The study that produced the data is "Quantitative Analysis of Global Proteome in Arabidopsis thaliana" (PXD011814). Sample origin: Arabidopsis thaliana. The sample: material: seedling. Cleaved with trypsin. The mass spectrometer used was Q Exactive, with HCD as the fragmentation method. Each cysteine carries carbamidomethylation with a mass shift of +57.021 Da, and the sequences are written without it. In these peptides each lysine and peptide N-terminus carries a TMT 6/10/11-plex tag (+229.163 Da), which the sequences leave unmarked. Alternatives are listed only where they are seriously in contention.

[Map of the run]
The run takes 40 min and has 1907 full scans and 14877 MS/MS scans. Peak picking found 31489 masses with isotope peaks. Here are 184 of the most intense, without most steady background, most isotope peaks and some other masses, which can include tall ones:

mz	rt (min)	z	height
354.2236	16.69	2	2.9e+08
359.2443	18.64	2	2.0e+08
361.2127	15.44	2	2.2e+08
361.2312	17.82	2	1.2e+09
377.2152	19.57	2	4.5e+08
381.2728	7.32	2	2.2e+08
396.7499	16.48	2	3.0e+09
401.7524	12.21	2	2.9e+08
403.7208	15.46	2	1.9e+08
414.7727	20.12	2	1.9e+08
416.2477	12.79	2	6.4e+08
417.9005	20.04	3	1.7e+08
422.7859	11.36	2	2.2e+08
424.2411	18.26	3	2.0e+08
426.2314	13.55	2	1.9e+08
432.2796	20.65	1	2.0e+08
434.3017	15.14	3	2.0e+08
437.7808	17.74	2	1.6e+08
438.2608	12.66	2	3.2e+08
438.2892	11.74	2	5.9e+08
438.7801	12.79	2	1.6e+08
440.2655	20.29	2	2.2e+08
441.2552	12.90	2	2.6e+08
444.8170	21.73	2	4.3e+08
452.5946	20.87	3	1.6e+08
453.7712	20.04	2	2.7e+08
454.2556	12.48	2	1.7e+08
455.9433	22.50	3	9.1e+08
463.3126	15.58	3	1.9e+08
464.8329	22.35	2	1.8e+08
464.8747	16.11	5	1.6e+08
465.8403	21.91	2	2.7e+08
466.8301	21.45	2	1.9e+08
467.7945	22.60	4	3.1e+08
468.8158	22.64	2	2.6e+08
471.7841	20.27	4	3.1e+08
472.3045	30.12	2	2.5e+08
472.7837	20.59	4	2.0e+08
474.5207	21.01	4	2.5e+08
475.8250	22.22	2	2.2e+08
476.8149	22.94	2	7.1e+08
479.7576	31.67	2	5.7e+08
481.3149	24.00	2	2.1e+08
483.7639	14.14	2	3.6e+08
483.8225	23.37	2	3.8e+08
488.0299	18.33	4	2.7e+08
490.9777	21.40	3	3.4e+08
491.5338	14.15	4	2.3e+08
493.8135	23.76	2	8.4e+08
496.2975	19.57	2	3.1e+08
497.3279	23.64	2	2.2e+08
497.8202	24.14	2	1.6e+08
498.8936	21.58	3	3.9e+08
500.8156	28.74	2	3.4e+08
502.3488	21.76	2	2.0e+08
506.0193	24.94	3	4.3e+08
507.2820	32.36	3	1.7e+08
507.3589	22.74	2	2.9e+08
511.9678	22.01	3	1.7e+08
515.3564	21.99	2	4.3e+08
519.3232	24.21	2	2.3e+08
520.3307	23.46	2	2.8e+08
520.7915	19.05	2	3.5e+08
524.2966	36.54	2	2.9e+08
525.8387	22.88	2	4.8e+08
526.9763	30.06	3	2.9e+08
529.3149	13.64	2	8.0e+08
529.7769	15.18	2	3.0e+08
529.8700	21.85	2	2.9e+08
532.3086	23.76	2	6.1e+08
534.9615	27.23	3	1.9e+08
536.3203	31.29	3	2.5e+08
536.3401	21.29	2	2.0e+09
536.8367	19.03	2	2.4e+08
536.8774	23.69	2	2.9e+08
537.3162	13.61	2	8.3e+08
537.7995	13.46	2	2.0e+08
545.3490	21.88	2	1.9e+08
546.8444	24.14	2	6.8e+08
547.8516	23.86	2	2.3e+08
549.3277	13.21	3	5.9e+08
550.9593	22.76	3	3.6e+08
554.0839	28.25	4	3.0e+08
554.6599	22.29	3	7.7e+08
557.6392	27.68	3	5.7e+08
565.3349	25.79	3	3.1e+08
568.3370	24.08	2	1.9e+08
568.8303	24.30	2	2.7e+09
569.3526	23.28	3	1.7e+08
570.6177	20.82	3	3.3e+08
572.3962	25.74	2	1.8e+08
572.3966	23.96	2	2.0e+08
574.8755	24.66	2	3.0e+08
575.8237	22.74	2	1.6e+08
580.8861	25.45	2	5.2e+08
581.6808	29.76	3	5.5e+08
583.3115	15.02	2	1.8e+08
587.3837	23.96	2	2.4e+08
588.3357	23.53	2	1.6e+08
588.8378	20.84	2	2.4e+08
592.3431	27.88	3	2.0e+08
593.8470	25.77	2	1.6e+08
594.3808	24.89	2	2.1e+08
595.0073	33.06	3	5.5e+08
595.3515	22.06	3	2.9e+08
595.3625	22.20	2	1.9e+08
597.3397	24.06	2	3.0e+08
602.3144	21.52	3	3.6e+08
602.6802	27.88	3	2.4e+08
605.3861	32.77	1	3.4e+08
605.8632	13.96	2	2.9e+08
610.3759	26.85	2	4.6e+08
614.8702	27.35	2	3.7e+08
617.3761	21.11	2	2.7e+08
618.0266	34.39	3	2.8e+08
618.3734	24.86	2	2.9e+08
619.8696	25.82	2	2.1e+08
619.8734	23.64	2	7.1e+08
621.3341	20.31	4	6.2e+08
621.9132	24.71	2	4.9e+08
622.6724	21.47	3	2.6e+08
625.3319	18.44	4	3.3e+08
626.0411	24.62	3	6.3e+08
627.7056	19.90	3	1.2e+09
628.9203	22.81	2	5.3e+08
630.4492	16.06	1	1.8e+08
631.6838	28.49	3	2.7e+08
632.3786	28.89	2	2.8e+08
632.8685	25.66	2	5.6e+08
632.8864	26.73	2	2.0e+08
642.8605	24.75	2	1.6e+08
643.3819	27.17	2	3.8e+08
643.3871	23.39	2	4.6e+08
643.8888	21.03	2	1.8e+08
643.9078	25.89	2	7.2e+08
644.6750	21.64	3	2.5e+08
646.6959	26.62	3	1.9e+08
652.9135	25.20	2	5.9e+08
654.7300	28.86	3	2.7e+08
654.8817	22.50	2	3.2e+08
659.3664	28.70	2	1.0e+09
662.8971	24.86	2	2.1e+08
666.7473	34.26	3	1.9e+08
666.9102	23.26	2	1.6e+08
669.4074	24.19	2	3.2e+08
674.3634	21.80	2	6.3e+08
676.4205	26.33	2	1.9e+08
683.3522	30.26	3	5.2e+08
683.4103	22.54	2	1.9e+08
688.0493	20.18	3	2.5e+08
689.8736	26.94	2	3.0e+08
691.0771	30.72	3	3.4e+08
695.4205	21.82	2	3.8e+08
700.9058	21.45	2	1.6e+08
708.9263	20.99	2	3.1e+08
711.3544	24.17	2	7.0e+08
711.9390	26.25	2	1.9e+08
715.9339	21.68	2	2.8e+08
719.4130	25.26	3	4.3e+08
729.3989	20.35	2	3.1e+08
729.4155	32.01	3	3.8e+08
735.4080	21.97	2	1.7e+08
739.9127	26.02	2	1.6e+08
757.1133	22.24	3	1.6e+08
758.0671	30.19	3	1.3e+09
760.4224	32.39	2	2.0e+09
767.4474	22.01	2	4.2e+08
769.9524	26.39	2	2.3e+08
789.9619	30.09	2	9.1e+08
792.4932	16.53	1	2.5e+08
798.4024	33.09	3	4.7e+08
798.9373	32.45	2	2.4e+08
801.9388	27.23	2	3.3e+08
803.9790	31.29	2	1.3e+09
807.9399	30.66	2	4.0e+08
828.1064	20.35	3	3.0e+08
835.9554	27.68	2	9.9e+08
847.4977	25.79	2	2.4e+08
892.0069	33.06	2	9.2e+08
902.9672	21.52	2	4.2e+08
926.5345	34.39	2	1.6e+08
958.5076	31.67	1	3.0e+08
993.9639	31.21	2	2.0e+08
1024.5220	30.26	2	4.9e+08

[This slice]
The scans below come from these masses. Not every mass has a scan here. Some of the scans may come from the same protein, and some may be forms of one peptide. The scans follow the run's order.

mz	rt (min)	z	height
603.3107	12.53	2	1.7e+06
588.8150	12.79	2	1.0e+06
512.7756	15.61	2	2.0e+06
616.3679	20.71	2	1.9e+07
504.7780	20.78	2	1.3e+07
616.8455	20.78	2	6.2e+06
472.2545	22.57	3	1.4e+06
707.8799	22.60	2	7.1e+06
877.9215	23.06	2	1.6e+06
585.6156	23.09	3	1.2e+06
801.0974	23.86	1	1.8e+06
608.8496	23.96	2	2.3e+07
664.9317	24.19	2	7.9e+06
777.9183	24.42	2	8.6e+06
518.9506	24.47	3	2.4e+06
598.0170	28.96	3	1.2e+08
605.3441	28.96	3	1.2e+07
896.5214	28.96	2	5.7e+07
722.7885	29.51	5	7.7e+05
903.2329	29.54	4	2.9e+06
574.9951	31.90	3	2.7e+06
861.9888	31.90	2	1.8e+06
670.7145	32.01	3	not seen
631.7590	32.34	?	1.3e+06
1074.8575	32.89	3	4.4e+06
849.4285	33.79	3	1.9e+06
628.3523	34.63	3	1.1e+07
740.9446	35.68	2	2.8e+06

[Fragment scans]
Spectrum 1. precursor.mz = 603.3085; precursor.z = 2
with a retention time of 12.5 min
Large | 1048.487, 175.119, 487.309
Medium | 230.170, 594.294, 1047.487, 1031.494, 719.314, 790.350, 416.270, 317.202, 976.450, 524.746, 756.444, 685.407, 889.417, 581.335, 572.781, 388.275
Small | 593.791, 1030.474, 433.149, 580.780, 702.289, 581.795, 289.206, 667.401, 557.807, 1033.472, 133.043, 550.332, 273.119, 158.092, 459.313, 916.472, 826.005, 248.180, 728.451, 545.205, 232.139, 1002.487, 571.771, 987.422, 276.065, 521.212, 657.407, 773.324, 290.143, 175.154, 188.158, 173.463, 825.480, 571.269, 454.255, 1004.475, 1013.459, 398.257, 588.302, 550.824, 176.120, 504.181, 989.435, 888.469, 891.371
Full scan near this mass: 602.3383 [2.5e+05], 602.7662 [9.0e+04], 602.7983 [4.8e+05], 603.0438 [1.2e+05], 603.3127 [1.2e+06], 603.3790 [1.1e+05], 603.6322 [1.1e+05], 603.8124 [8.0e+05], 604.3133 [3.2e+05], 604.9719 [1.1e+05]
Putative IDs:
1) SVAPTACDR	confident, 99%
From: Acetolactate synthase small subunit 2, chloroplastic (AHASS2, Q9FFF4)
Peak identities: 175.119: y1+; 290.143: y2+; 521.212: y4+; 719.314: y6+; 790.350: y7+; 889.417: y8+; 317.202: b1+; 416.270: b2+; 487.309: b3+; 685.407: b5+; 756.444: b6+; 916.472: b7+; 1031.494: b8+; 158.092: y1-NH3+; 273.119: y2-NH3+; 433.149: y3-NH3+; 504.181: y4-NH3+; 702.289: y6-NH3+; 773.324: y7-NH3+; 398.257: b2-H2O+; 667.401: b5-H2O+; 289.206: a1+; 388.275: a2+; 459.313: a3+; 728.451: a6+; 276.065: int(CD); 545.205: int(PTACD); 133.043: Imm-C(cam); 230.170: cleaved tag; 176.120: y1+ iso1

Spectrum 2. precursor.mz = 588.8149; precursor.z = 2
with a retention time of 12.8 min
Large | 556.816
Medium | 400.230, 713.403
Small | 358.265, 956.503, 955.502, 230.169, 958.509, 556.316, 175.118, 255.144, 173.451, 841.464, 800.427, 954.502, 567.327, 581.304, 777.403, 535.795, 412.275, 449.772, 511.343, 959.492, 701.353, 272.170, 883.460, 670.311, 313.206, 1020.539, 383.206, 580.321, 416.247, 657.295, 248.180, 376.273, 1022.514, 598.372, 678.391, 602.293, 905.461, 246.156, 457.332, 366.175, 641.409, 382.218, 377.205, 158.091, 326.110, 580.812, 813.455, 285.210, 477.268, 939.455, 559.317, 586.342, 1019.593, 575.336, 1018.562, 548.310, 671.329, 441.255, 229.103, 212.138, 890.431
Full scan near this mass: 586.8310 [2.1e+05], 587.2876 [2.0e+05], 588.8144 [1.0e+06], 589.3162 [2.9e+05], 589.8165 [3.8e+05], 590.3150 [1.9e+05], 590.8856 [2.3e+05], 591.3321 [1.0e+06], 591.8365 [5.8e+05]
Putative IDs:
1) M[Oxidation]VVSDQPR	confident, 99%
From: Auxin efflux carrier component 4 (PIN4, Q8RWZ6)
Peak identities: 175.118: y1+; 272.170: y2+; 400.230: y3+; 602.293: y5+; 701.353: y6+; 800.427: y7+; 377.205: b1+; 575.336: b3+; 777.403: b5+; 905.461: b6+; 158.091: y1-NH3+; 255.144: y2-NH3+; 382.218: y3-H2O+; 383.206: y3-NH3+; 412.275: b2-CH4SO+; 511.343: b3-CH4SO+; 598.372: b4-CH4SO+; 713.403: b5-CH4SO+; 841.464: b6-CH4SO+; 556.816: precursor-CH4SO++; 230.169: cleaved tag

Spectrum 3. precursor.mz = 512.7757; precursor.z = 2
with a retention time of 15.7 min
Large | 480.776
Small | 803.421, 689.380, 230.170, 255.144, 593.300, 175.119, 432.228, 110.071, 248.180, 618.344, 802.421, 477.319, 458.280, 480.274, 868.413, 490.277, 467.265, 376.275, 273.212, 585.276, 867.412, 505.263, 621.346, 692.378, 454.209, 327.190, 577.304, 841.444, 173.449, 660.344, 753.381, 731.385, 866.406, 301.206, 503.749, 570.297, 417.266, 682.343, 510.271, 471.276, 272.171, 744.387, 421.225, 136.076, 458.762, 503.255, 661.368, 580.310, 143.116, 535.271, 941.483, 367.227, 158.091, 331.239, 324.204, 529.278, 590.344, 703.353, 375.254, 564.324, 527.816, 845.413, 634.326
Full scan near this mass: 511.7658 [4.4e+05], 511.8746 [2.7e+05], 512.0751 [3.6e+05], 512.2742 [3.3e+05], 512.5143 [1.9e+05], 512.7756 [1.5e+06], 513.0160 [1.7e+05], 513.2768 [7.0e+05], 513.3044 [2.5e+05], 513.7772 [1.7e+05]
Putative IDs:
1) AM[Oxidation]SFAPR	fairly confident, 90%
From: Probable methyltransferase PMT2 (At1g26850, B9DFI7) (or a close relative)
Peak identities: 175.119: y1+; 272.171: y2+; 490.277: y4+; 577.304: y5+; 301.206: b1+; 535.271: b3+; 682.343: b4+; 753.381: b5+; 158.091: y1-NH3+; 255.144: y2-NH3+; 660.344: y6-CH4SO+; 471.276: b3-CH4SO+; 618.344: b4-CH4SO+; 689.380: b5-CH4SO+; 273.212: a1+; 480.776: precursor-CH4SO++; 230.170: cleaved tag

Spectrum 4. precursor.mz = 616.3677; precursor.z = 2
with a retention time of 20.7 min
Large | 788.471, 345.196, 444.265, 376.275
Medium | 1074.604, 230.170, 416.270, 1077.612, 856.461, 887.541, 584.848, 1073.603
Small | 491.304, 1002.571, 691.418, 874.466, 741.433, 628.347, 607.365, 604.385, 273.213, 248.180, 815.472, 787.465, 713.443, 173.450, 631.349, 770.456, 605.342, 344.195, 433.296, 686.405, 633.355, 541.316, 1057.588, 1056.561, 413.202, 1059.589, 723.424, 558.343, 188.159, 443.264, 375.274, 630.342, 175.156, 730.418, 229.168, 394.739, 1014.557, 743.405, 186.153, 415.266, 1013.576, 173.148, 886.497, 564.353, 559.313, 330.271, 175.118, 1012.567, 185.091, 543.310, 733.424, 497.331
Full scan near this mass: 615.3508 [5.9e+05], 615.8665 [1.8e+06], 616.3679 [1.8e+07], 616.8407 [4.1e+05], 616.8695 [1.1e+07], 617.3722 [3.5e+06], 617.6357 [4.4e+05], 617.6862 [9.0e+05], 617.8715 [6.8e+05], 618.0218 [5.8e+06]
Putative IDs:
1) DVPSIDK	confident, 99%
From: Phosphoglycerate mutase family protein (At3g60450, A0A1I9LN21)
Peak identities: 376.275: y1+; 491.304: y2+; 604.385: y3+; 691.418: y4+; 788.471: y5+; 394.739: y5++; 887.541: y6+; 345.196: b1+; 444.265: b2+; 541.316: b3+; 628.347: b4+; 741.433: b5+; 856.461: b6+; 770.456: y5-H2O+; 723.424: b5-H2O+; 416.270: a2+; 713.443: a5+; 607.365: precursor-H2O++; 185.091: int(PS); 413.202: int(PSID); 230.170: cleaved tag

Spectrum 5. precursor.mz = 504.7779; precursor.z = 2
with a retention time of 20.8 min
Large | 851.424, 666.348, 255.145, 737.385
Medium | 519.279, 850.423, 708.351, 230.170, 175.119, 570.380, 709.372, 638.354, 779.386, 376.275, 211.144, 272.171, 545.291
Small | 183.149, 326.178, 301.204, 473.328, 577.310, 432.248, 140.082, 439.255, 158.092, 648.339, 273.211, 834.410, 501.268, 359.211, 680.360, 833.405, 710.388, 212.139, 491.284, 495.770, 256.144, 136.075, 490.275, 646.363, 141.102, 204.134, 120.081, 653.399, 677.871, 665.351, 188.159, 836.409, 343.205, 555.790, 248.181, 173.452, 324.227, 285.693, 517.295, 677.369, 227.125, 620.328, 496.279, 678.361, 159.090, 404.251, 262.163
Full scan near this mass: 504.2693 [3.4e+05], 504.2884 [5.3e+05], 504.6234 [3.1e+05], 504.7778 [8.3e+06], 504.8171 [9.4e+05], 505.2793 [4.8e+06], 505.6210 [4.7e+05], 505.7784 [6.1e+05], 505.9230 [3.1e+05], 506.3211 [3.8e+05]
Compared with scan 3, this peptide measures about 16.00 Da lighter. Shared peaks include that scan's b1+, y1+, y2+, y4+ and y5+. Moved by the same mass: scan 3's b3+ to 519.279, b4+ to 666.348, b5+ to 737.385.
Putative IDs:
1) AMSFAPR	confident, 99%
From: Probable methyltransferase PMT2 (At1g26850, B9DFI7) (or a close relative)
Peak identities: 175.119: y1+; 272.171: y2+; 343.205: y3+; 490.275: y4+; 577.310: y5+; 708.351: y6+; 301.204: b1+; 432.248: b2+; 519.279: b3+; 666.348: b4+; 737.385: b5+; 158.092: y1-NH3+; 255.145: y2-NH3+; 326.178: y3-NH3+; 501.268: b3-H2O+; 648.339: b4-H2O+; 273.211: a1+; 404.251: a2+; 491.284: a3+; 638.354: a4+; 495.770: precursor-H2O++; 120.081: Imm-F; 230.170: cleaved tag

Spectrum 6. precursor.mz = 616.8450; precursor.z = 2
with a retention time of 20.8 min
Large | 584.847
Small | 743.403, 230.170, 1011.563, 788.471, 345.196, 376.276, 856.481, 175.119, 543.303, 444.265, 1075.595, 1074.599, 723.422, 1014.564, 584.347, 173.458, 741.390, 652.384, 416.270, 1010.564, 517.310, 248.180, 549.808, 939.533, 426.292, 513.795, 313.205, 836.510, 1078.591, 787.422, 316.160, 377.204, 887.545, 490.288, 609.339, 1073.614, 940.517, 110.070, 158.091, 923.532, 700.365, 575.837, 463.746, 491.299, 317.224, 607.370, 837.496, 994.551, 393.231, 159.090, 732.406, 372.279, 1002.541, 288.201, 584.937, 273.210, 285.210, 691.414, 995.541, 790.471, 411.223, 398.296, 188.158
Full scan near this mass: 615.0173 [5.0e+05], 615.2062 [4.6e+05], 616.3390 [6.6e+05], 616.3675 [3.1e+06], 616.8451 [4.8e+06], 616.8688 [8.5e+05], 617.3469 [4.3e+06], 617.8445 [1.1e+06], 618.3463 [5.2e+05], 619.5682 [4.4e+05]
Putative IDs:
1) M[Oxidation]LPEAISAR	fairly confident, 90%
From: Protoporphyrinogen oxidase 1, chloroplastic (PPOX1, P55826)
Peak identities: 175.119: y1+; 517.310: y5+; 743.403: y7+; 856.481: y8+; 377.204: b1+; 490.288: b2+; 787.422: b5+; 158.091: y1-NH3+; 316.160: y3-NH3+; 426.292: b2-CH4SO+; 652.384: b4-CH4SO+; 723.422: b5-CH4SO+; 836.510: b6-CH4SO+; 923.532: b7-CH4SO+; 584.847: precursor-CH4SO++; 230.170: cleaved tag

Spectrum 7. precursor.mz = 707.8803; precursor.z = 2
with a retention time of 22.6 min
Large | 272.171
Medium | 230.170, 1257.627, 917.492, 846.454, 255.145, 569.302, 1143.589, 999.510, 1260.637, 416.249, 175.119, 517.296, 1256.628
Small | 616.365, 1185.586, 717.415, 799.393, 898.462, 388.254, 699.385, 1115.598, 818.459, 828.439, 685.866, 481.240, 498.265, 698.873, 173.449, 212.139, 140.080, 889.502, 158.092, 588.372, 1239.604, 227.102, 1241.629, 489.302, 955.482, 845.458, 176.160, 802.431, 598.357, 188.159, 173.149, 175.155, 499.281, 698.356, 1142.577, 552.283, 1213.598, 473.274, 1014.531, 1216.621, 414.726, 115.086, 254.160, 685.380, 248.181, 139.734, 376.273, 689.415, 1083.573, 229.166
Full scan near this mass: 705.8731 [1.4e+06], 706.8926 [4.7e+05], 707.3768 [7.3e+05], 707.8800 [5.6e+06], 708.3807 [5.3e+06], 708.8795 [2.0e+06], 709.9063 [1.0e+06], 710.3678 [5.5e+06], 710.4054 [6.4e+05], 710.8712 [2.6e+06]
Putative IDs:
1) WTVTEAPEPR	confident, 99%
From: Hyperosmolality-gated Ca2+ permeable channel 3.1 (OSCA3.1, Q9C8G5)
Peak identities: 175.119: y1+; 272.171: y2+; 498.265: y4+; 569.302: y5+; 799.393: y7+; 898.462: y8+; 999.510: y9+; 416.249: b1+; 517.296: b2+; 616.365: b3+; 717.415: b4+; 846.454: b5+; 917.492: b6+; 1143.589: b8+; 158.092: y1-NH3+; 254.160: y2-H2O+; 255.145: y2-NH3+; 481.240: y4-NH3+; 552.283: y5-NH3+; 499.281: b2-H2O+; 598.357: b3-H2O+; 828.439: b5-H2O+; 388.254: a1+; 489.302: a2+; 588.372: a3+; 689.415: a4+; 818.459: a5+; 889.502: a6+; 1115.598: a8+; 698.873: precursor-H2O++; 227.102: int(PE); 230.170: cleaved tag

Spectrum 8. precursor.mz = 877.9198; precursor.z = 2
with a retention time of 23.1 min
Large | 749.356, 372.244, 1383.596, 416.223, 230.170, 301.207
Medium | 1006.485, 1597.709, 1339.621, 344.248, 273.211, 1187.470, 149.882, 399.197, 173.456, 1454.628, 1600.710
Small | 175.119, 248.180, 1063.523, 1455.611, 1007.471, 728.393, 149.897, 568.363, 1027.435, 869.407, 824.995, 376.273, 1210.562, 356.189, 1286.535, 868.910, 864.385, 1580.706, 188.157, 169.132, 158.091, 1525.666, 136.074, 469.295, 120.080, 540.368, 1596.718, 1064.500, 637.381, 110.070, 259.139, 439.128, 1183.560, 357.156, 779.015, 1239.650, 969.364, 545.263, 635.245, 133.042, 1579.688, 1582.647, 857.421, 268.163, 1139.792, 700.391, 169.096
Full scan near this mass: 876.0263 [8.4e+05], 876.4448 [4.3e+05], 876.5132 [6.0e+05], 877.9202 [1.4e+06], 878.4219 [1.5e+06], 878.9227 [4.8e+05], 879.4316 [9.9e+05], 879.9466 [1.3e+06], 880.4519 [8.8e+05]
Putative IDs:
1) AAPVCYDGFEPSGR	confident, 99%
From: Tyrosine--tRNA ligase 2, cytoplasmic (At1g28350, F4HWL4)
Peak identities: 175.119: y1+; 416.223: y4+; 545.263: y5+; 749.356: y7+; 864.385: y8+; 1027.435: y9+; 1187.470: y10+; 1286.535: y11+; 1383.596: y12+; 1454.628: y13+; 301.207: b1+; 372.244: b2+; 469.295: b3+; 568.363: b4+; 728.393: b5+; 1006.485: b7+; 1063.523: b8+; 1210.562: b9+; 1339.621: b10+; 1580.706: b13+; 158.091: y1-NH3+; 399.197: y4-NH3+; 273.211: a1+; 344.248: a2+; 540.368: a4+; 868.910: precursor-H2O++; 869.407: precursor-NH3++; 169.096: int(AP); 268.163: int(APV); 357.156: int(PVC); 439.128: int(CYD); 635.245: int(PVCYD); 120.080: Imm-F; 133.042: Imm-C(cam); 136.074: Imm-Y; 230.170: cleaved tag

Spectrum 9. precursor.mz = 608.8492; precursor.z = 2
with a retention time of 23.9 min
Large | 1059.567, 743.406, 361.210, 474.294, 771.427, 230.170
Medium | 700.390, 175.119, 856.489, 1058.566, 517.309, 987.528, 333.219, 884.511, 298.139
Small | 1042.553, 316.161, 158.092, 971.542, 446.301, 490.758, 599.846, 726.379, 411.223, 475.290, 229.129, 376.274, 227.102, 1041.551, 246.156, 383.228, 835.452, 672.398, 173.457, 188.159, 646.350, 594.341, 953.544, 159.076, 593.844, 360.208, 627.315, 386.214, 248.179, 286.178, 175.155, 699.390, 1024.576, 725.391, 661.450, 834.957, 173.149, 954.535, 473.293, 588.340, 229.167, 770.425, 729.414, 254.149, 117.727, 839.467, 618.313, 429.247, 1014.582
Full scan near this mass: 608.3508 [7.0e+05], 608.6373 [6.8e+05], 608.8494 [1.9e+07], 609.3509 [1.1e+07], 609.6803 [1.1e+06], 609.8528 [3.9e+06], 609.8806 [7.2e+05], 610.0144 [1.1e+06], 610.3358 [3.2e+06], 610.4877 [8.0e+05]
Against scan 6, the neutral mass is about 15.99 Da lighter. Recurring here: that scan's y1+, y5+, y7+ and y8+. Moved by the same mass: scan 6's b1+ to 361.210, b2+ to 474.294, b5+ to 771.427.
Putative IDs:
1) MLPEAISAR	confident, 99%
From: Protoporphyrinogen oxidase 1, chloroplastic (PPOX1, P55826)
Peak identities: 175.119: y1+; 246.156: y2+; 517.309: y5+; 646.350: y6+; 743.406: y7+; 856.489: y8+; 361.210: b1+; 474.294: b2+; 700.390: b4+; 771.427: b5+; 884.511: b6+; 971.542: b7+; 158.092: y1-NH3+; 229.129: y2-NH3+; 316.161: y3-NH3+; 429.247: y4-NH3+; 725.391: y7-H2O+; 726.379: y7-NH3+; 839.467: y8-NH3+; 1024.576: b8-H2O+; 333.219: a1+; 446.301: a2+; 672.398: a4+; 599.846: precursor-H2O++; 159.076: int(SA); 227.102: int(PE); 298.139: int(PEA); 411.223: int(LPEA); 230.170: cleaved tag

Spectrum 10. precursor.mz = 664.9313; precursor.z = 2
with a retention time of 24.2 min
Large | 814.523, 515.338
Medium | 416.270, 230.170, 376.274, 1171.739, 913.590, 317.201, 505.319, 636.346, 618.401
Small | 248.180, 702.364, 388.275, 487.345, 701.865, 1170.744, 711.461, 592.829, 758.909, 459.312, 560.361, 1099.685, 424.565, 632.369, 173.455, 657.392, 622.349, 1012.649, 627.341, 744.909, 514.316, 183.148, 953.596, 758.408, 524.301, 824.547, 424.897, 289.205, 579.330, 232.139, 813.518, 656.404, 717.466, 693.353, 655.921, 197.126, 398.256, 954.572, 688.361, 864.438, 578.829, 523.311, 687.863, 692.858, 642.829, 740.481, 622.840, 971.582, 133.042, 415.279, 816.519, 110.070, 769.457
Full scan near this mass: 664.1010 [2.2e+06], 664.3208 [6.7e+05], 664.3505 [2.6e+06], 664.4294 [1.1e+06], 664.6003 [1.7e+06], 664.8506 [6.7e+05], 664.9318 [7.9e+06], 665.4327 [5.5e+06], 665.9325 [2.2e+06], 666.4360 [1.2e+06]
Putative IDs:
1) SVVPVIEK	confident, 99%
From: Enhancer of mRNA-decapping protein 4 (VCS, Q9LTT8)
Peak identities: 376.274: y1+; 505.319: y2+; 618.401: y3+; 717.466: y4+; 814.523: y5+; 913.590: y6+; 1012.649: y7+; 317.201: b1+; 416.270: b2+; 515.338: b3+; 711.461: b5+; 824.547: b6+; 953.596: b7+; 398.256: b2-H2O+; 289.205: a1+; 388.275: a2+; 487.345: a3+; 655.921: precursor-H2O++; 197.126: int(VP); 230.170: cleaved tag

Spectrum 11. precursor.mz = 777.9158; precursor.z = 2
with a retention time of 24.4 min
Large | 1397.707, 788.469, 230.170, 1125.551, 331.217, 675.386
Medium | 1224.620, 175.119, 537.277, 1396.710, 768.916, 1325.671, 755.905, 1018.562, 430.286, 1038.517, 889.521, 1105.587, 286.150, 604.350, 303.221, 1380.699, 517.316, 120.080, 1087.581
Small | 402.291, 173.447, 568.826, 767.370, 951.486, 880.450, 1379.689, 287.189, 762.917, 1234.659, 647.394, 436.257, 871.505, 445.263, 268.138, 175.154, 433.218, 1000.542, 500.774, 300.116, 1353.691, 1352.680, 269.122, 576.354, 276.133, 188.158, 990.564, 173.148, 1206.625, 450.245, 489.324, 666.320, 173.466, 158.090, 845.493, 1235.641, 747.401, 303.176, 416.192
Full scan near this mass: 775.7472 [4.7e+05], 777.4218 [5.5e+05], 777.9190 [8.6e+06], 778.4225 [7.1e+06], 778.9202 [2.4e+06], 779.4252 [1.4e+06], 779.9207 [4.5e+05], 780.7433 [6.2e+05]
Putative IDs:
1) TVSSAITESFQR	confident, 99%
From: Enhancer of mRNA-decapping protein 4 (VCS, Q9LTT8) (or a close relative)
Peak identities: 175.119: y1+; 303.176: y2+; 450.245: y3+; 537.277: y4+; 666.320: y5+; 767.370: y6+; 880.450: y7+; 951.486: y8+; 1038.517: y9+; 1125.551: y10+; 1224.620: y11+; 331.217: b1+; 430.286: b2+; 517.316: b3+; 604.350: b4+; 675.386: b5+; 788.469: b6+; 889.521: b7+; 1018.562: b8+; 1105.587: b9+; 158.090: y1-NH3+; 286.150: y2-NH3+; 433.218: y3-NH3+; 871.505: b7-H2O+; 1000.542: b8-H2O+; 1087.581: b9-H2O+; 1234.659: b10-H2O+; 303.221: a1+; 402.291: a2+; 489.324: a3+; 576.354: a4+; 647.394: a5+; 990.564: a8+; 768.916: precursor-H2O++; 276.133: int(FQ); 120.080: Imm-F; 230.170: cleaved tag

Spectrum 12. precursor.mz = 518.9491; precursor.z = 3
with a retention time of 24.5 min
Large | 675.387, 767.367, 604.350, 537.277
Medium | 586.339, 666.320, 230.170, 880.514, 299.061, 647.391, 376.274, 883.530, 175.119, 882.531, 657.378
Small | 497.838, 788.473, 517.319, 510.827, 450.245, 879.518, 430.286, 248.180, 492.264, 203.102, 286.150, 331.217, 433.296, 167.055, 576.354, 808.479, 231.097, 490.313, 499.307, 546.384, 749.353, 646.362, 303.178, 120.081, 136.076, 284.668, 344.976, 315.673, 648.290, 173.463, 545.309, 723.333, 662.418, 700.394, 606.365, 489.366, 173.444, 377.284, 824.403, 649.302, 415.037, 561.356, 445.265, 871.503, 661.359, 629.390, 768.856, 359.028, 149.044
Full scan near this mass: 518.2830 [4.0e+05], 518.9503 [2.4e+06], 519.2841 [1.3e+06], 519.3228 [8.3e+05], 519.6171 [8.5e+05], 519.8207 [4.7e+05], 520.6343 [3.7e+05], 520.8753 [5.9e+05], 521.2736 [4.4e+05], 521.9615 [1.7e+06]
The same neutral mass as scan 11, at another charge and at about the same time. The peaks in common include that scan's b5+, b6+, y1+, y2+, y3+, y4+, y5+ and y6+.
Putative IDs:
1) TVSSAITESFQR	confident, 99%
From: Enhancer of mRNA-decapping protein 4 (VCS, Q9LTT8) (or a close relative)
Peak identities: 175.119: y1+; 303.178: y2+; 450.245: y3+; 537.277: y4+; 666.320: y5+; 767.367: y6+; 331.217: b1+; 430.286: b2+; 517.319: b3+; 604.350: b4+; 675.387: b5+; 788.473: b6+; 286.150: y2-NH3+; 749.353: y6-H2O+; 499.307: b3-H2O+; 586.339: b4-H2O+; 657.378: b5-H2O+; 871.503: b7-H2O+; 576.354: a4+; 647.391: a5+; 203.102: int(TE-CO); 231.097: int(TE); 120.081: Imm-F; 230.170: cleaved tag

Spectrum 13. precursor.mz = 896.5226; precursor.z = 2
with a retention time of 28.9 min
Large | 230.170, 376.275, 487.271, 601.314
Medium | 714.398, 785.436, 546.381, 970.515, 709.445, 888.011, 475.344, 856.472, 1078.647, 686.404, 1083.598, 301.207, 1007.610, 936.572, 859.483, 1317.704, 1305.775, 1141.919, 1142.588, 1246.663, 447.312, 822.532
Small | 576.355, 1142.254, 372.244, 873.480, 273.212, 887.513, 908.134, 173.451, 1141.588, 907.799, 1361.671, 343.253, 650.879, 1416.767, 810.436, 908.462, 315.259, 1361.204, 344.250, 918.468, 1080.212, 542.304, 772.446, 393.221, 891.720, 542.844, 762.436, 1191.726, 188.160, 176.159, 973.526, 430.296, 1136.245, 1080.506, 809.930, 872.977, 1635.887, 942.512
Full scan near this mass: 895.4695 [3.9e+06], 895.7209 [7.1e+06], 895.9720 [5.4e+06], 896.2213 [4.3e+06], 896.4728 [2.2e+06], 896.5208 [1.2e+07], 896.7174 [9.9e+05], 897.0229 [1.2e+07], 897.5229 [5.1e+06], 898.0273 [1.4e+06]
Putative IDs:
1) AADNIAANLYAVK	confident, 99%
From: Photosystem II stability/assembly factor HCF136, chloroplastic (HCF136, O82660)
Peak identities: 376.275: y1+; 475.344: y2+; 546.381: y3+; 709.445: y4+; 822.532: y5+; 936.572: y6+; 1007.610: y7+; 1078.647: y8+; 1191.726: y9+; 1305.775: y10+; 301.207: b1+; 372.244: b2+; 487.271: b3+; 601.314: b4+; 714.398: b5+; 785.436: b6+; 856.472: b7+; 970.515: b8+; 1083.598: b9+; 1246.663: b10+; 1317.704: b11+; 1416.767: b12+; 273.212: a1+; 344.250: a2+; 686.404: a5+; 887.513: precursor-H2O++; 888.011: precursor-NH3++; 230.170: cleaved tag
Further peaks fit a co-eluting peptide: ITGKPESEIESDTDRDNFLNPWEAK, 4+, precursor 895.47. Ions: 447.312: y2+; 576.355: y3+; 762.436: y4+; 859.483: y5+; 973.526: y6+

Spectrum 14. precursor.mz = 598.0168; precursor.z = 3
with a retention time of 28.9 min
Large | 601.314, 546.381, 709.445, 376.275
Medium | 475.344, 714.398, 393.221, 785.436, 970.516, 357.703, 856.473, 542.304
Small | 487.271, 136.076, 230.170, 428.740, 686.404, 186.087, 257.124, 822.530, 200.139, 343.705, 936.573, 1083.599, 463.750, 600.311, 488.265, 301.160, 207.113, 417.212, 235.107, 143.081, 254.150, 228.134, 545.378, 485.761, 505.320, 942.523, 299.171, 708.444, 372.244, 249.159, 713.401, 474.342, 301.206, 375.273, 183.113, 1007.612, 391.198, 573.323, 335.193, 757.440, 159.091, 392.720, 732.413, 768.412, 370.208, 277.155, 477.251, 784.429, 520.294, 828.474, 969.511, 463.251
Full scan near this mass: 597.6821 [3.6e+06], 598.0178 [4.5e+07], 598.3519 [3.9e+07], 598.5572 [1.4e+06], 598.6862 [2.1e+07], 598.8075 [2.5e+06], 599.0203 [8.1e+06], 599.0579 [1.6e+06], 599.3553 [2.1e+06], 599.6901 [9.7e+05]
The same neutral mass as scan 13, in a different charge state and at about the same time. Recurring here: scan 13's b9+, y1+, y2+, y3+, y4+, y5+, y6+ and y7+.
Putative IDs:
1) AADNIAANLYAVK	confident, 99%
From: Photosystem II stability/assembly factor HCF136, chloroplastic (HCF136, O82660)
Peak identities: 376.275: y1+; 475.344: y2+; 546.381: y3+; 709.445: y4+; 822.530: y5+; 936.573: y6+; 1007.612: y7+; 301.206: b1+; 372.244: b2+; 487.271: b3+; 601.314: b4+; 714.398: b5+; 785.436: b6+; 856.473: b7+; 970.516: b8+; 1083.599: b9+; 768.412: b6-NH3+; 573.323: a4+; 686.404: a5+; 757.440: a6+; 828.474: a7+; 942.523: a8+; 143.081: int(AA); 186.087: int(AN); 200.139: int(NI-CO); 207.113: int(YA-CO); 228.134: int(NI); 235.107: int(YA); 249.159: int(LY-CO); 257.124: int(AAN); 277.155: int(LY); 299.171: int(NIA); 370.208: int(NIAA); 391.198: int(NLY); 136.076: Imm-Y; 230.170: cleaved tag

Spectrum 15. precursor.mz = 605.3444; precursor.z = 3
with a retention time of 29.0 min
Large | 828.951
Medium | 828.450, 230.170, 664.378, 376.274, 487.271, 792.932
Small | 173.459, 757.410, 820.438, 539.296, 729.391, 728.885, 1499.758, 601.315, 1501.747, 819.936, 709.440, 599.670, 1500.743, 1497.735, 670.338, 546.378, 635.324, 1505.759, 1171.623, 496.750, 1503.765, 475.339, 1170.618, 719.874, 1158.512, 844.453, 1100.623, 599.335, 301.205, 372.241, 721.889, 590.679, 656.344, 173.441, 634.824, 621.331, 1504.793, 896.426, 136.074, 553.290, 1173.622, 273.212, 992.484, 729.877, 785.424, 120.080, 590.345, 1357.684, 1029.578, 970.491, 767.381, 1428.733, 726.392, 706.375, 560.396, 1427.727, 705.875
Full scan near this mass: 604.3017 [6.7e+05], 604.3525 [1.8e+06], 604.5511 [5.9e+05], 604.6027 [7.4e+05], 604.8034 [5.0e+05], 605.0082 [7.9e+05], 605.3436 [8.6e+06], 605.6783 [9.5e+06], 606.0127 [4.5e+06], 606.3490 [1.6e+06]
Putative IDs: no peptide assigned

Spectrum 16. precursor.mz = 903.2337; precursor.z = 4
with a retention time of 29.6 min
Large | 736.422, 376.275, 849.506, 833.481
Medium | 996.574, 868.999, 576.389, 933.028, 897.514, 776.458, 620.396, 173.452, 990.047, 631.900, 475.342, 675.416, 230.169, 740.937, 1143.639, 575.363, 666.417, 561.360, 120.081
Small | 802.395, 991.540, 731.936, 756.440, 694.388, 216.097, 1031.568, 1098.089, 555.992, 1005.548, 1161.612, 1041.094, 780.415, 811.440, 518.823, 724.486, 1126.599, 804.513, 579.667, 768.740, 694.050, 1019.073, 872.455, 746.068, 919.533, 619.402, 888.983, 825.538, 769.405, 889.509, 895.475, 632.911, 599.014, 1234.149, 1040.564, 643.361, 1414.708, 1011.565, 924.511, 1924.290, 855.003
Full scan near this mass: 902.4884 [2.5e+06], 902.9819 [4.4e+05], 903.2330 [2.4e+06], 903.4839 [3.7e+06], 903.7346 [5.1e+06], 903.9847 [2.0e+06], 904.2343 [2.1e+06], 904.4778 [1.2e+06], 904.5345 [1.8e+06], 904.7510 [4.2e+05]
Putative IDs:
1) KHTGPGILSMANAGANTN[Deamidated]GSQFFICTVK	confident, 98%
From: Peptidyl-prolyl cis-trans isomerase CYP18-3 (CYP18-3, P34790) (or a close relative)
Peak identities: 376.275: y1+; 475.342: y2+; 576.389: y3+; 736.422: y4+; 849.506: y5+; 996.574: y6+; 1143.639: y7+; 724.486: b2+; 825.538: b3+; 518.823: b6++; 575.363: b7++; 631.900: b8++; 675.416: b9++; 740.937: b10++; 776.458: b11++; 833.481: b12++; 555.992: b12+++; 868.999: b13++; 579.667: b13+++; 897.514: b14++; 933.028: b15++; 990.047: b16++; 1040.564: b17++; 694.050: b17+++; 1098.089: b18++; 1126.599: b19++; 780.415: b20+++; 1234.149: b21++; 666.417: b9-H2O++; 731.936: b10-H2O++; 888.983: b14-NH3++; 924.511: b15-NH3++; 1031.568: b17-H2O++; 1161.612: b20-NH3++; 216.097: int(NT); 120.081: Imm-F; 230.169: cleaved tag; 694.388: b17+++ iso1

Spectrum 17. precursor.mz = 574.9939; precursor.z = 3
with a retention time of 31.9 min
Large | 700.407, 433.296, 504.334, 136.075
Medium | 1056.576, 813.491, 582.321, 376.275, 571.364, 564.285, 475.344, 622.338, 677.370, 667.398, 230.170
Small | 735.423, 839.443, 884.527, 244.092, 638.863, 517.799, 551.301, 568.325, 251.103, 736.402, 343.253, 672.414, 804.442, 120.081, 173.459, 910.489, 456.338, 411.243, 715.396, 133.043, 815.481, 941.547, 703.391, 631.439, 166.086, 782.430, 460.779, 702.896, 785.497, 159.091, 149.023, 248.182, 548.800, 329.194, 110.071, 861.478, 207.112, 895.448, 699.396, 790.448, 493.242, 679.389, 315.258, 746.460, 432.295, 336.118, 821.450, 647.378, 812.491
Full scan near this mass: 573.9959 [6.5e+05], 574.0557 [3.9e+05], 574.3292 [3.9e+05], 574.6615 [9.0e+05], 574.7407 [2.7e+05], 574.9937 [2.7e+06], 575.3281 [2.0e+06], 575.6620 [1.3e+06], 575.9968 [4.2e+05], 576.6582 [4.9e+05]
Putative IDs:
1) IIDEIAGDYAGK	confident, 99%
From: Thioredoxin M3, chloroplastic (GAT1, Q9SEU7)
Peak identities: 376.275: y1+; 433.296: y2+; 504.334: y3+; 667.398: y4+; 782.430: y5+; 839.443: y6+; 910.489: y7+; 343.253: b1+; 456.338: b2+; 571.364: b3+; 700.407: b4+; 813.491: b5+; 884.527: b6+; 941.547: b7+; 1056.576: b8+; 315.258: a1+; 672.414: a4+; 785.497: a5+; 244.092: int(AGD); 336.118: int(GDY); 136.075: Imm-Y; 230.170: cleaved tag

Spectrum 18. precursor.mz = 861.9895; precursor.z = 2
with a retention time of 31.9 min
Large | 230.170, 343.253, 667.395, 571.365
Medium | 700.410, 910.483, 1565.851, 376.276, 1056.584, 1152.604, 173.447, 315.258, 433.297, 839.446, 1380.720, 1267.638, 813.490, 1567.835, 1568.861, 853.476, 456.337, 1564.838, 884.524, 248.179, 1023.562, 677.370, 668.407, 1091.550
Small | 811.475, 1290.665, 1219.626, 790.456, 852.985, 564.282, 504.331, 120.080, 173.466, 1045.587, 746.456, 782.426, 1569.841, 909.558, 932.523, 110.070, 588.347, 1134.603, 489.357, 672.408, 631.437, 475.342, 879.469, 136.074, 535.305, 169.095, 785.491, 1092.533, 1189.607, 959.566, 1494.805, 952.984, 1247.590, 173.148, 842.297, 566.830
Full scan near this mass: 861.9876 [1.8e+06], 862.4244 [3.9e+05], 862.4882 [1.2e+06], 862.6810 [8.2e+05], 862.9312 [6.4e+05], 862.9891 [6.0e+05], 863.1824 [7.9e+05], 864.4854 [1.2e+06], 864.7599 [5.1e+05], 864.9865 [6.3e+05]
The same neutral mass as scan 17, at another charge and at about the same time. The peaks in common include that scan's b8+, y1+, y2+, y3+, y4+, y5+, y6+ and y7+.
Putative IDs:
1) IIDEIAGDYAGK	confident, 99%
From: Thioredoxin M3, chloroplastic (GAT1, Q9SEU7)
Peak identities: 376.276: y1+; 433.297: y2+; 504.331: y3+; 667.395: y4+; 782.426: y5+; 839.446: y6+; 910.483: y7+; 1023.562: y8+; 1152.604: y9+; 1267.638: y10+; 1380.720: y11+; 343.253: b1+; 456.337: b2+; 571.365: b3+; 700.410: b4+; 813.490: b5+; 884.524: b6+; 1056.584: b8+; 1219.626: b9+; 1290.665: b10+; 1134.603: y9-H2O+; 315.258: a1+; 672.408: a4+; 785.491: a5+; 852.985: precursor-H2O++; 853.476: precursor-NH3++; 136.074: Imm-Y; 230.170: cleaved tag

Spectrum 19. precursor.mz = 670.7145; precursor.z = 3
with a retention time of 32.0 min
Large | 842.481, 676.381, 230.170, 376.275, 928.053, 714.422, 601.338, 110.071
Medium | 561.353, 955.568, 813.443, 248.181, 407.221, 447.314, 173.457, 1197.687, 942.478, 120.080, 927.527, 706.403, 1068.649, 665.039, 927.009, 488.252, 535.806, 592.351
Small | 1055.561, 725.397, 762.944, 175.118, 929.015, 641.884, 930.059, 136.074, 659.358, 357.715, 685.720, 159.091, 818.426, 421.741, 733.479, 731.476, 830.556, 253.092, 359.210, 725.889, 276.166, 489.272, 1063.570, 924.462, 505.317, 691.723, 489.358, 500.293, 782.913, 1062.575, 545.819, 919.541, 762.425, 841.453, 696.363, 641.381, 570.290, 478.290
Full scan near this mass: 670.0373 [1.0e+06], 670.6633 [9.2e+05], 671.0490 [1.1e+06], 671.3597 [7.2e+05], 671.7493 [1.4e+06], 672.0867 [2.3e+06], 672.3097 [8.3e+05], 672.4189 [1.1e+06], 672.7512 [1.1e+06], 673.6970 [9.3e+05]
Putative IDs:
1) EELLQLLEHDNAK	confident, 99%
From: Cell division cycle 5-like protein (CDC5, P92948)
Peak identities: 376.275: y1+; 447.314: y2+; 561.353: y3+; 676.381: y4+; 813.443: y5+; 407.221: y5++; 942.478: y6+; 1055.561: y7+; 359.210: b1+; 488.252: b2+; 601.338: b3+; 714.422: b4+; 842.481: b5+; 955.568: b6+; 1068.649: b7+; 1197.687: b8+; 725.397: b10++; 659.358: y4-NH3+; 924.462: y6-H2O+; 665.039: precursor-NH3+++; 253.092: int(HD); 110.071: Imm-H; 230.170: cleaved tag

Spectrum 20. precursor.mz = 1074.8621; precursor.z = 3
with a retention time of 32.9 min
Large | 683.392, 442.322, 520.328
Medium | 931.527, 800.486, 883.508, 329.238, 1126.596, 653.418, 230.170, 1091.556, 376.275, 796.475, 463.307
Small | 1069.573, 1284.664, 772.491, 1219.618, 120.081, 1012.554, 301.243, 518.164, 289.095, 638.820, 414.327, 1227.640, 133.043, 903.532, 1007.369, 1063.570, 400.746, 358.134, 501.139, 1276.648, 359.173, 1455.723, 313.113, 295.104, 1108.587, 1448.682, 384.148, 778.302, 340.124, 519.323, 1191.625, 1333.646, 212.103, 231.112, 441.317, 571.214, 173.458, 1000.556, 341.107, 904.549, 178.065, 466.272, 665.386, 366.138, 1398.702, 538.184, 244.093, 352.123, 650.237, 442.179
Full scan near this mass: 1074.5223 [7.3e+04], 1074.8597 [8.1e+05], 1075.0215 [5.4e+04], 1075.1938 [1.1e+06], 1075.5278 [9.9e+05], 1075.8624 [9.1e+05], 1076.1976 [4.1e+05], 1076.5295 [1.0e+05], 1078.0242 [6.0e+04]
Putative IDs:
1) VIPNFMCQGGDFTAGNGTGGESIYGSK	confident, 99%
From: Peptidyl-prolyl cis-trans isomerase CYP18-3 (CYP18-3, P34790)
Peak identities: 376.275: y1+; 463.307: y2+; 520.328: y3+; 683.392: y4+; 796.475: y5+; 883.508: y6+; 1012.554: y7+; 1069.573: y8+; 1126.596: y9+; 1227.640: y10+; 1284.664: y11+; 1398.702: y12+; 1455.723: y13+; 329.238: b1+; 442.322: b2+; 653.418: b4+; 800.486: b5+; 931.527: b6+; 1091.556: b7+; 1219.618: b8+; 1276.648: b9+; 1333.646: b10+; 1448.682: b11+; 665.386: y4-H2O+; 1108.587: y9-H2O+; 301.243: a1+; 414.327: a2+; 772.491: a5+; 903.532: a6+; 1191.625: a8+; 212.103: int(PN); 244.093: int(GGE); 289.095: int(CQ); 358.134: int(QGGD); 359.173: int(PNF); 650.237: int(PNFMC); 778.302: int(PNFMCQ); 120.081: Imm-F; 133.043: Imm-C(cam); 230.170: cleaved tag

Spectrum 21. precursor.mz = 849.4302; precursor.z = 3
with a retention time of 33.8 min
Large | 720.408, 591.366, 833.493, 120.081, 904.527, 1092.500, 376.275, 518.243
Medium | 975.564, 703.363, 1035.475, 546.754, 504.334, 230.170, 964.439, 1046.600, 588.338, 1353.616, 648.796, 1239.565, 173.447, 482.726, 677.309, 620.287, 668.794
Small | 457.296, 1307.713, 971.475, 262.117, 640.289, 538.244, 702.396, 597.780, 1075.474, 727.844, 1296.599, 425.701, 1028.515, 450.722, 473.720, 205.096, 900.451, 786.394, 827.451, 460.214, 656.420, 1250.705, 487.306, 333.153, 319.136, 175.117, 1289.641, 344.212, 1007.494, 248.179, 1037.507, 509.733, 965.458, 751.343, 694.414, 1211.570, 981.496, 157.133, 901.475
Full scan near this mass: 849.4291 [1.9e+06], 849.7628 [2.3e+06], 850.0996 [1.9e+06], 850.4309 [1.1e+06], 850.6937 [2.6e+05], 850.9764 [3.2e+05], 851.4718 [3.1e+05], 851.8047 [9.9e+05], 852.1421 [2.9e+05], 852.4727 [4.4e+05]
Putative IDs:
1) NIMDM[Oxidation]NAGFGGFAAALESQK	confident, 99%
From: Probable methyltransferase PMT2 (At1g26850, B9DFI7)
Peak identities: 376.275: y1+; 504.334: y2+; 591.366: y3+; 720.408: y4+; 833.493: y5+; 904.527: y6+; 975.564: y7+; 1046.600: y8+; 1250.705: y10+; 1307.713: y11+; 344.212: b1+; 457.296: b2+; 588.338: b3+; 703.363: b4+; 964.439: b6+; 1035.475: b7+; 1092.500: b8+; 1239.565: b9+; 1296.599: b10+; 1353.616: b11+; 487.306: y2-NH3+; 702.396: y4-H2O+; 971.475: b7-CH4SO+; 1075.474: b8-NH3+; 1211.570: a9+; 205.096: int(GF); 262.117: int(GFG); 333.153: int(AGFG); 120.081: Imm-F; 230.170: cleaved tag

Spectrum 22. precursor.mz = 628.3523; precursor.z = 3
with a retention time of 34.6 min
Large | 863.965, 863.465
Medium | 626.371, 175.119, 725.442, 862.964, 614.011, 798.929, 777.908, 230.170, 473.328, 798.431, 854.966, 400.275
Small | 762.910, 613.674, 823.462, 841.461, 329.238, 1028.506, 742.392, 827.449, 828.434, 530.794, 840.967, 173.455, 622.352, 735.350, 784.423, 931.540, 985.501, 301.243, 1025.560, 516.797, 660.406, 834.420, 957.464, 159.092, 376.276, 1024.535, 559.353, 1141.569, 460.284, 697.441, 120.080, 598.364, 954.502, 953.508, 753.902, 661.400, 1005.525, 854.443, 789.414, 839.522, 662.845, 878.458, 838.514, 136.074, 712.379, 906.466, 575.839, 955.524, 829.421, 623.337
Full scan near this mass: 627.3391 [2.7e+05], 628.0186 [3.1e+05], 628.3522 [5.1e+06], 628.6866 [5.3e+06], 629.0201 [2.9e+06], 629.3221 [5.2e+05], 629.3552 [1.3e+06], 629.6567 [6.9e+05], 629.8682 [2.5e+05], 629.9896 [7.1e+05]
Putative IDs: no reliable match

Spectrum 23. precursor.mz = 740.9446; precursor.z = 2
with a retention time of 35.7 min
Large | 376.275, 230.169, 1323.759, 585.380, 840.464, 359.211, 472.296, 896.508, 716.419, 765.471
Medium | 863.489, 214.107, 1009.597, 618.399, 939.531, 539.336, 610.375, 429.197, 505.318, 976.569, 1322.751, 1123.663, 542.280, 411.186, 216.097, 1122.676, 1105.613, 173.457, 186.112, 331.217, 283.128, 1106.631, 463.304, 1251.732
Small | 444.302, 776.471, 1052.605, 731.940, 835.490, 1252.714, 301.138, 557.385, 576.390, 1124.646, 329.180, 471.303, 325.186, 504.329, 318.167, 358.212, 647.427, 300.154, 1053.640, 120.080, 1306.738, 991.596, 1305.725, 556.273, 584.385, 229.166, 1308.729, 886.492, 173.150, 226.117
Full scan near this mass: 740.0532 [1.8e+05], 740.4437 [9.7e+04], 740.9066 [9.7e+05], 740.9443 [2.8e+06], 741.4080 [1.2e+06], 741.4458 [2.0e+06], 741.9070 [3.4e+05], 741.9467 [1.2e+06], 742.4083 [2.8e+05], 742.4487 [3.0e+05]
Putative IDs:
1) ELLMFLEK	confident, 99%
From: Glutathione S-transferase U1 (GSTU1, Q9ZW30)
Peak identities: 376.275: y1+; 505.318: y2+; 618.399: y3+; 765.471: y4+; 896.508: y5+; 1009.597: y6+; 1122.676: y7+; 359.211: b1+; 472.296: b2+; 585.380: b3+; 716.419: b4+; 863.489: b5+; 976.569: b6+; 1105.613: b7+; 331.217: a1+; 444.302: a2+; 557.385: a3+; 835.490: a5+; 731.940: precursor-H2O++; 120.080: Imm-F; 230.169: cleaved tag

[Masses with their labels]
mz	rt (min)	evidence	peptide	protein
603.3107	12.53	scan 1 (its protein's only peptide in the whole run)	SVAPTACDR	AHASS2 (rests on one peptide)
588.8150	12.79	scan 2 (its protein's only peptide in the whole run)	M[Oxidation]VVSDQPR	PIN4 (rests on one peptide)
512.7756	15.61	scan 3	AM[Oxidation]SFAPR	At1g26850 (or a close relative)
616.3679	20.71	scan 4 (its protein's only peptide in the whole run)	DVPSIDK	Phosphoglycerate mutase family protein (A0A1I9LN21) (rests on one peptide)
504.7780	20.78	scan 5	AMSFAPR	At1g26850 (or a close relative)
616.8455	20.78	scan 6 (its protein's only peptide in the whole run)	M[Oxidation]LPEAISAR	PPOX1 (rests on one peptide)
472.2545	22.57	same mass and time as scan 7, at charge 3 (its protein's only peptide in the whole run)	WTVTEAPEPR	OSCA3.1 (rests on one peptide)
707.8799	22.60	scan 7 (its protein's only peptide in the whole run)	WTVTEAPEPR	OSCA3.1 (rests on one peptide)
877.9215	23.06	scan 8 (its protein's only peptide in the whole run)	AAPVCYDGFEPSGR	At1g28350 (rests on one peptide)
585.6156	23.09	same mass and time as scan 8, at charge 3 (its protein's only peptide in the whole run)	AAPVCYDGFEPSGR	At1g28350 (rests on one peptide)
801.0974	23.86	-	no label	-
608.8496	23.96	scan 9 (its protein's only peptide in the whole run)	MLPEAISAR	PPOX1 (rests on one peptide)
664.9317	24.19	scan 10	SVVPVIEK	VCS
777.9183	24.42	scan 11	TVSSAITESFQR	VCS (or a close relative)
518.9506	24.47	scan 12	TVSSAITESFQR	VCS (or a close relative)
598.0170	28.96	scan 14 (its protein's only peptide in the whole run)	AADNIAANLYAVK	HCF136 (rests on one peptide)
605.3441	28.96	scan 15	no label	-
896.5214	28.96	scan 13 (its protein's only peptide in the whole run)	AADNIAANLYAVK	HCF136 (rests on one peptide)
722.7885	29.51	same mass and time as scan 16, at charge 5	KHTGPGILSMANAGANTN[Deamidated]GSQFFICTVK	CYP18-3 (or a close relative)
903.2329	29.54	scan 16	KHTGPGILSMANAGANTN[Deamidated]GSQFFICTVK	CYP18-3 (or a close relative)
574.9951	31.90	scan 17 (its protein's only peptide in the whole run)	IIDEIAGDYAGK	GAT1 (rests on one peptide)
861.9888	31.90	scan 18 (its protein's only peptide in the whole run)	IIDEIAGDYAGK	GAT1 (rests on one peptide)
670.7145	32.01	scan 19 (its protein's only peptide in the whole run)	EELLQLLEHDNAK	CDC5 (rests on one peptide)
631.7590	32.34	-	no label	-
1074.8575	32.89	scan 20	VIPNFMCQGGDFTAGNGTGGESIYGSK	CYP18-3
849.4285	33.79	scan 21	NIMDM[Oxidation]NAGFGGFAAALESQK	At1g26850
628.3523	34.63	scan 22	no label	-
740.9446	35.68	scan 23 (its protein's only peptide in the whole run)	ELLMFLEK	GSTU1 (rests on one peptide)

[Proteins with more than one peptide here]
- Scans 3, 5 and 21: 2 peptides of Probable methyltransferase PMT2 (At1g26850, B9DFI7). These scans cover residues 232-238 and 466-485 of its 616 residues. 1 of the peptides could also come from a close relative.
- Scans 10, 11 and 12: 2 peptides of Enhancer of mRNA-decapping protein 4 (VCS, Q9LTT8). These scans cover residues 1033-1052 of its 1344 residues. 1 of the peptides could also come from a close relative.
- Scans 16 and 20: 2 peptides of Peptidyl-prolyl cis-trans isomerase CYP18-3 (CYP18-3, P34790). These scans cover residues 63-89 and 98-125 of its 172 residues. 1 of the peptides could also come from a close relative.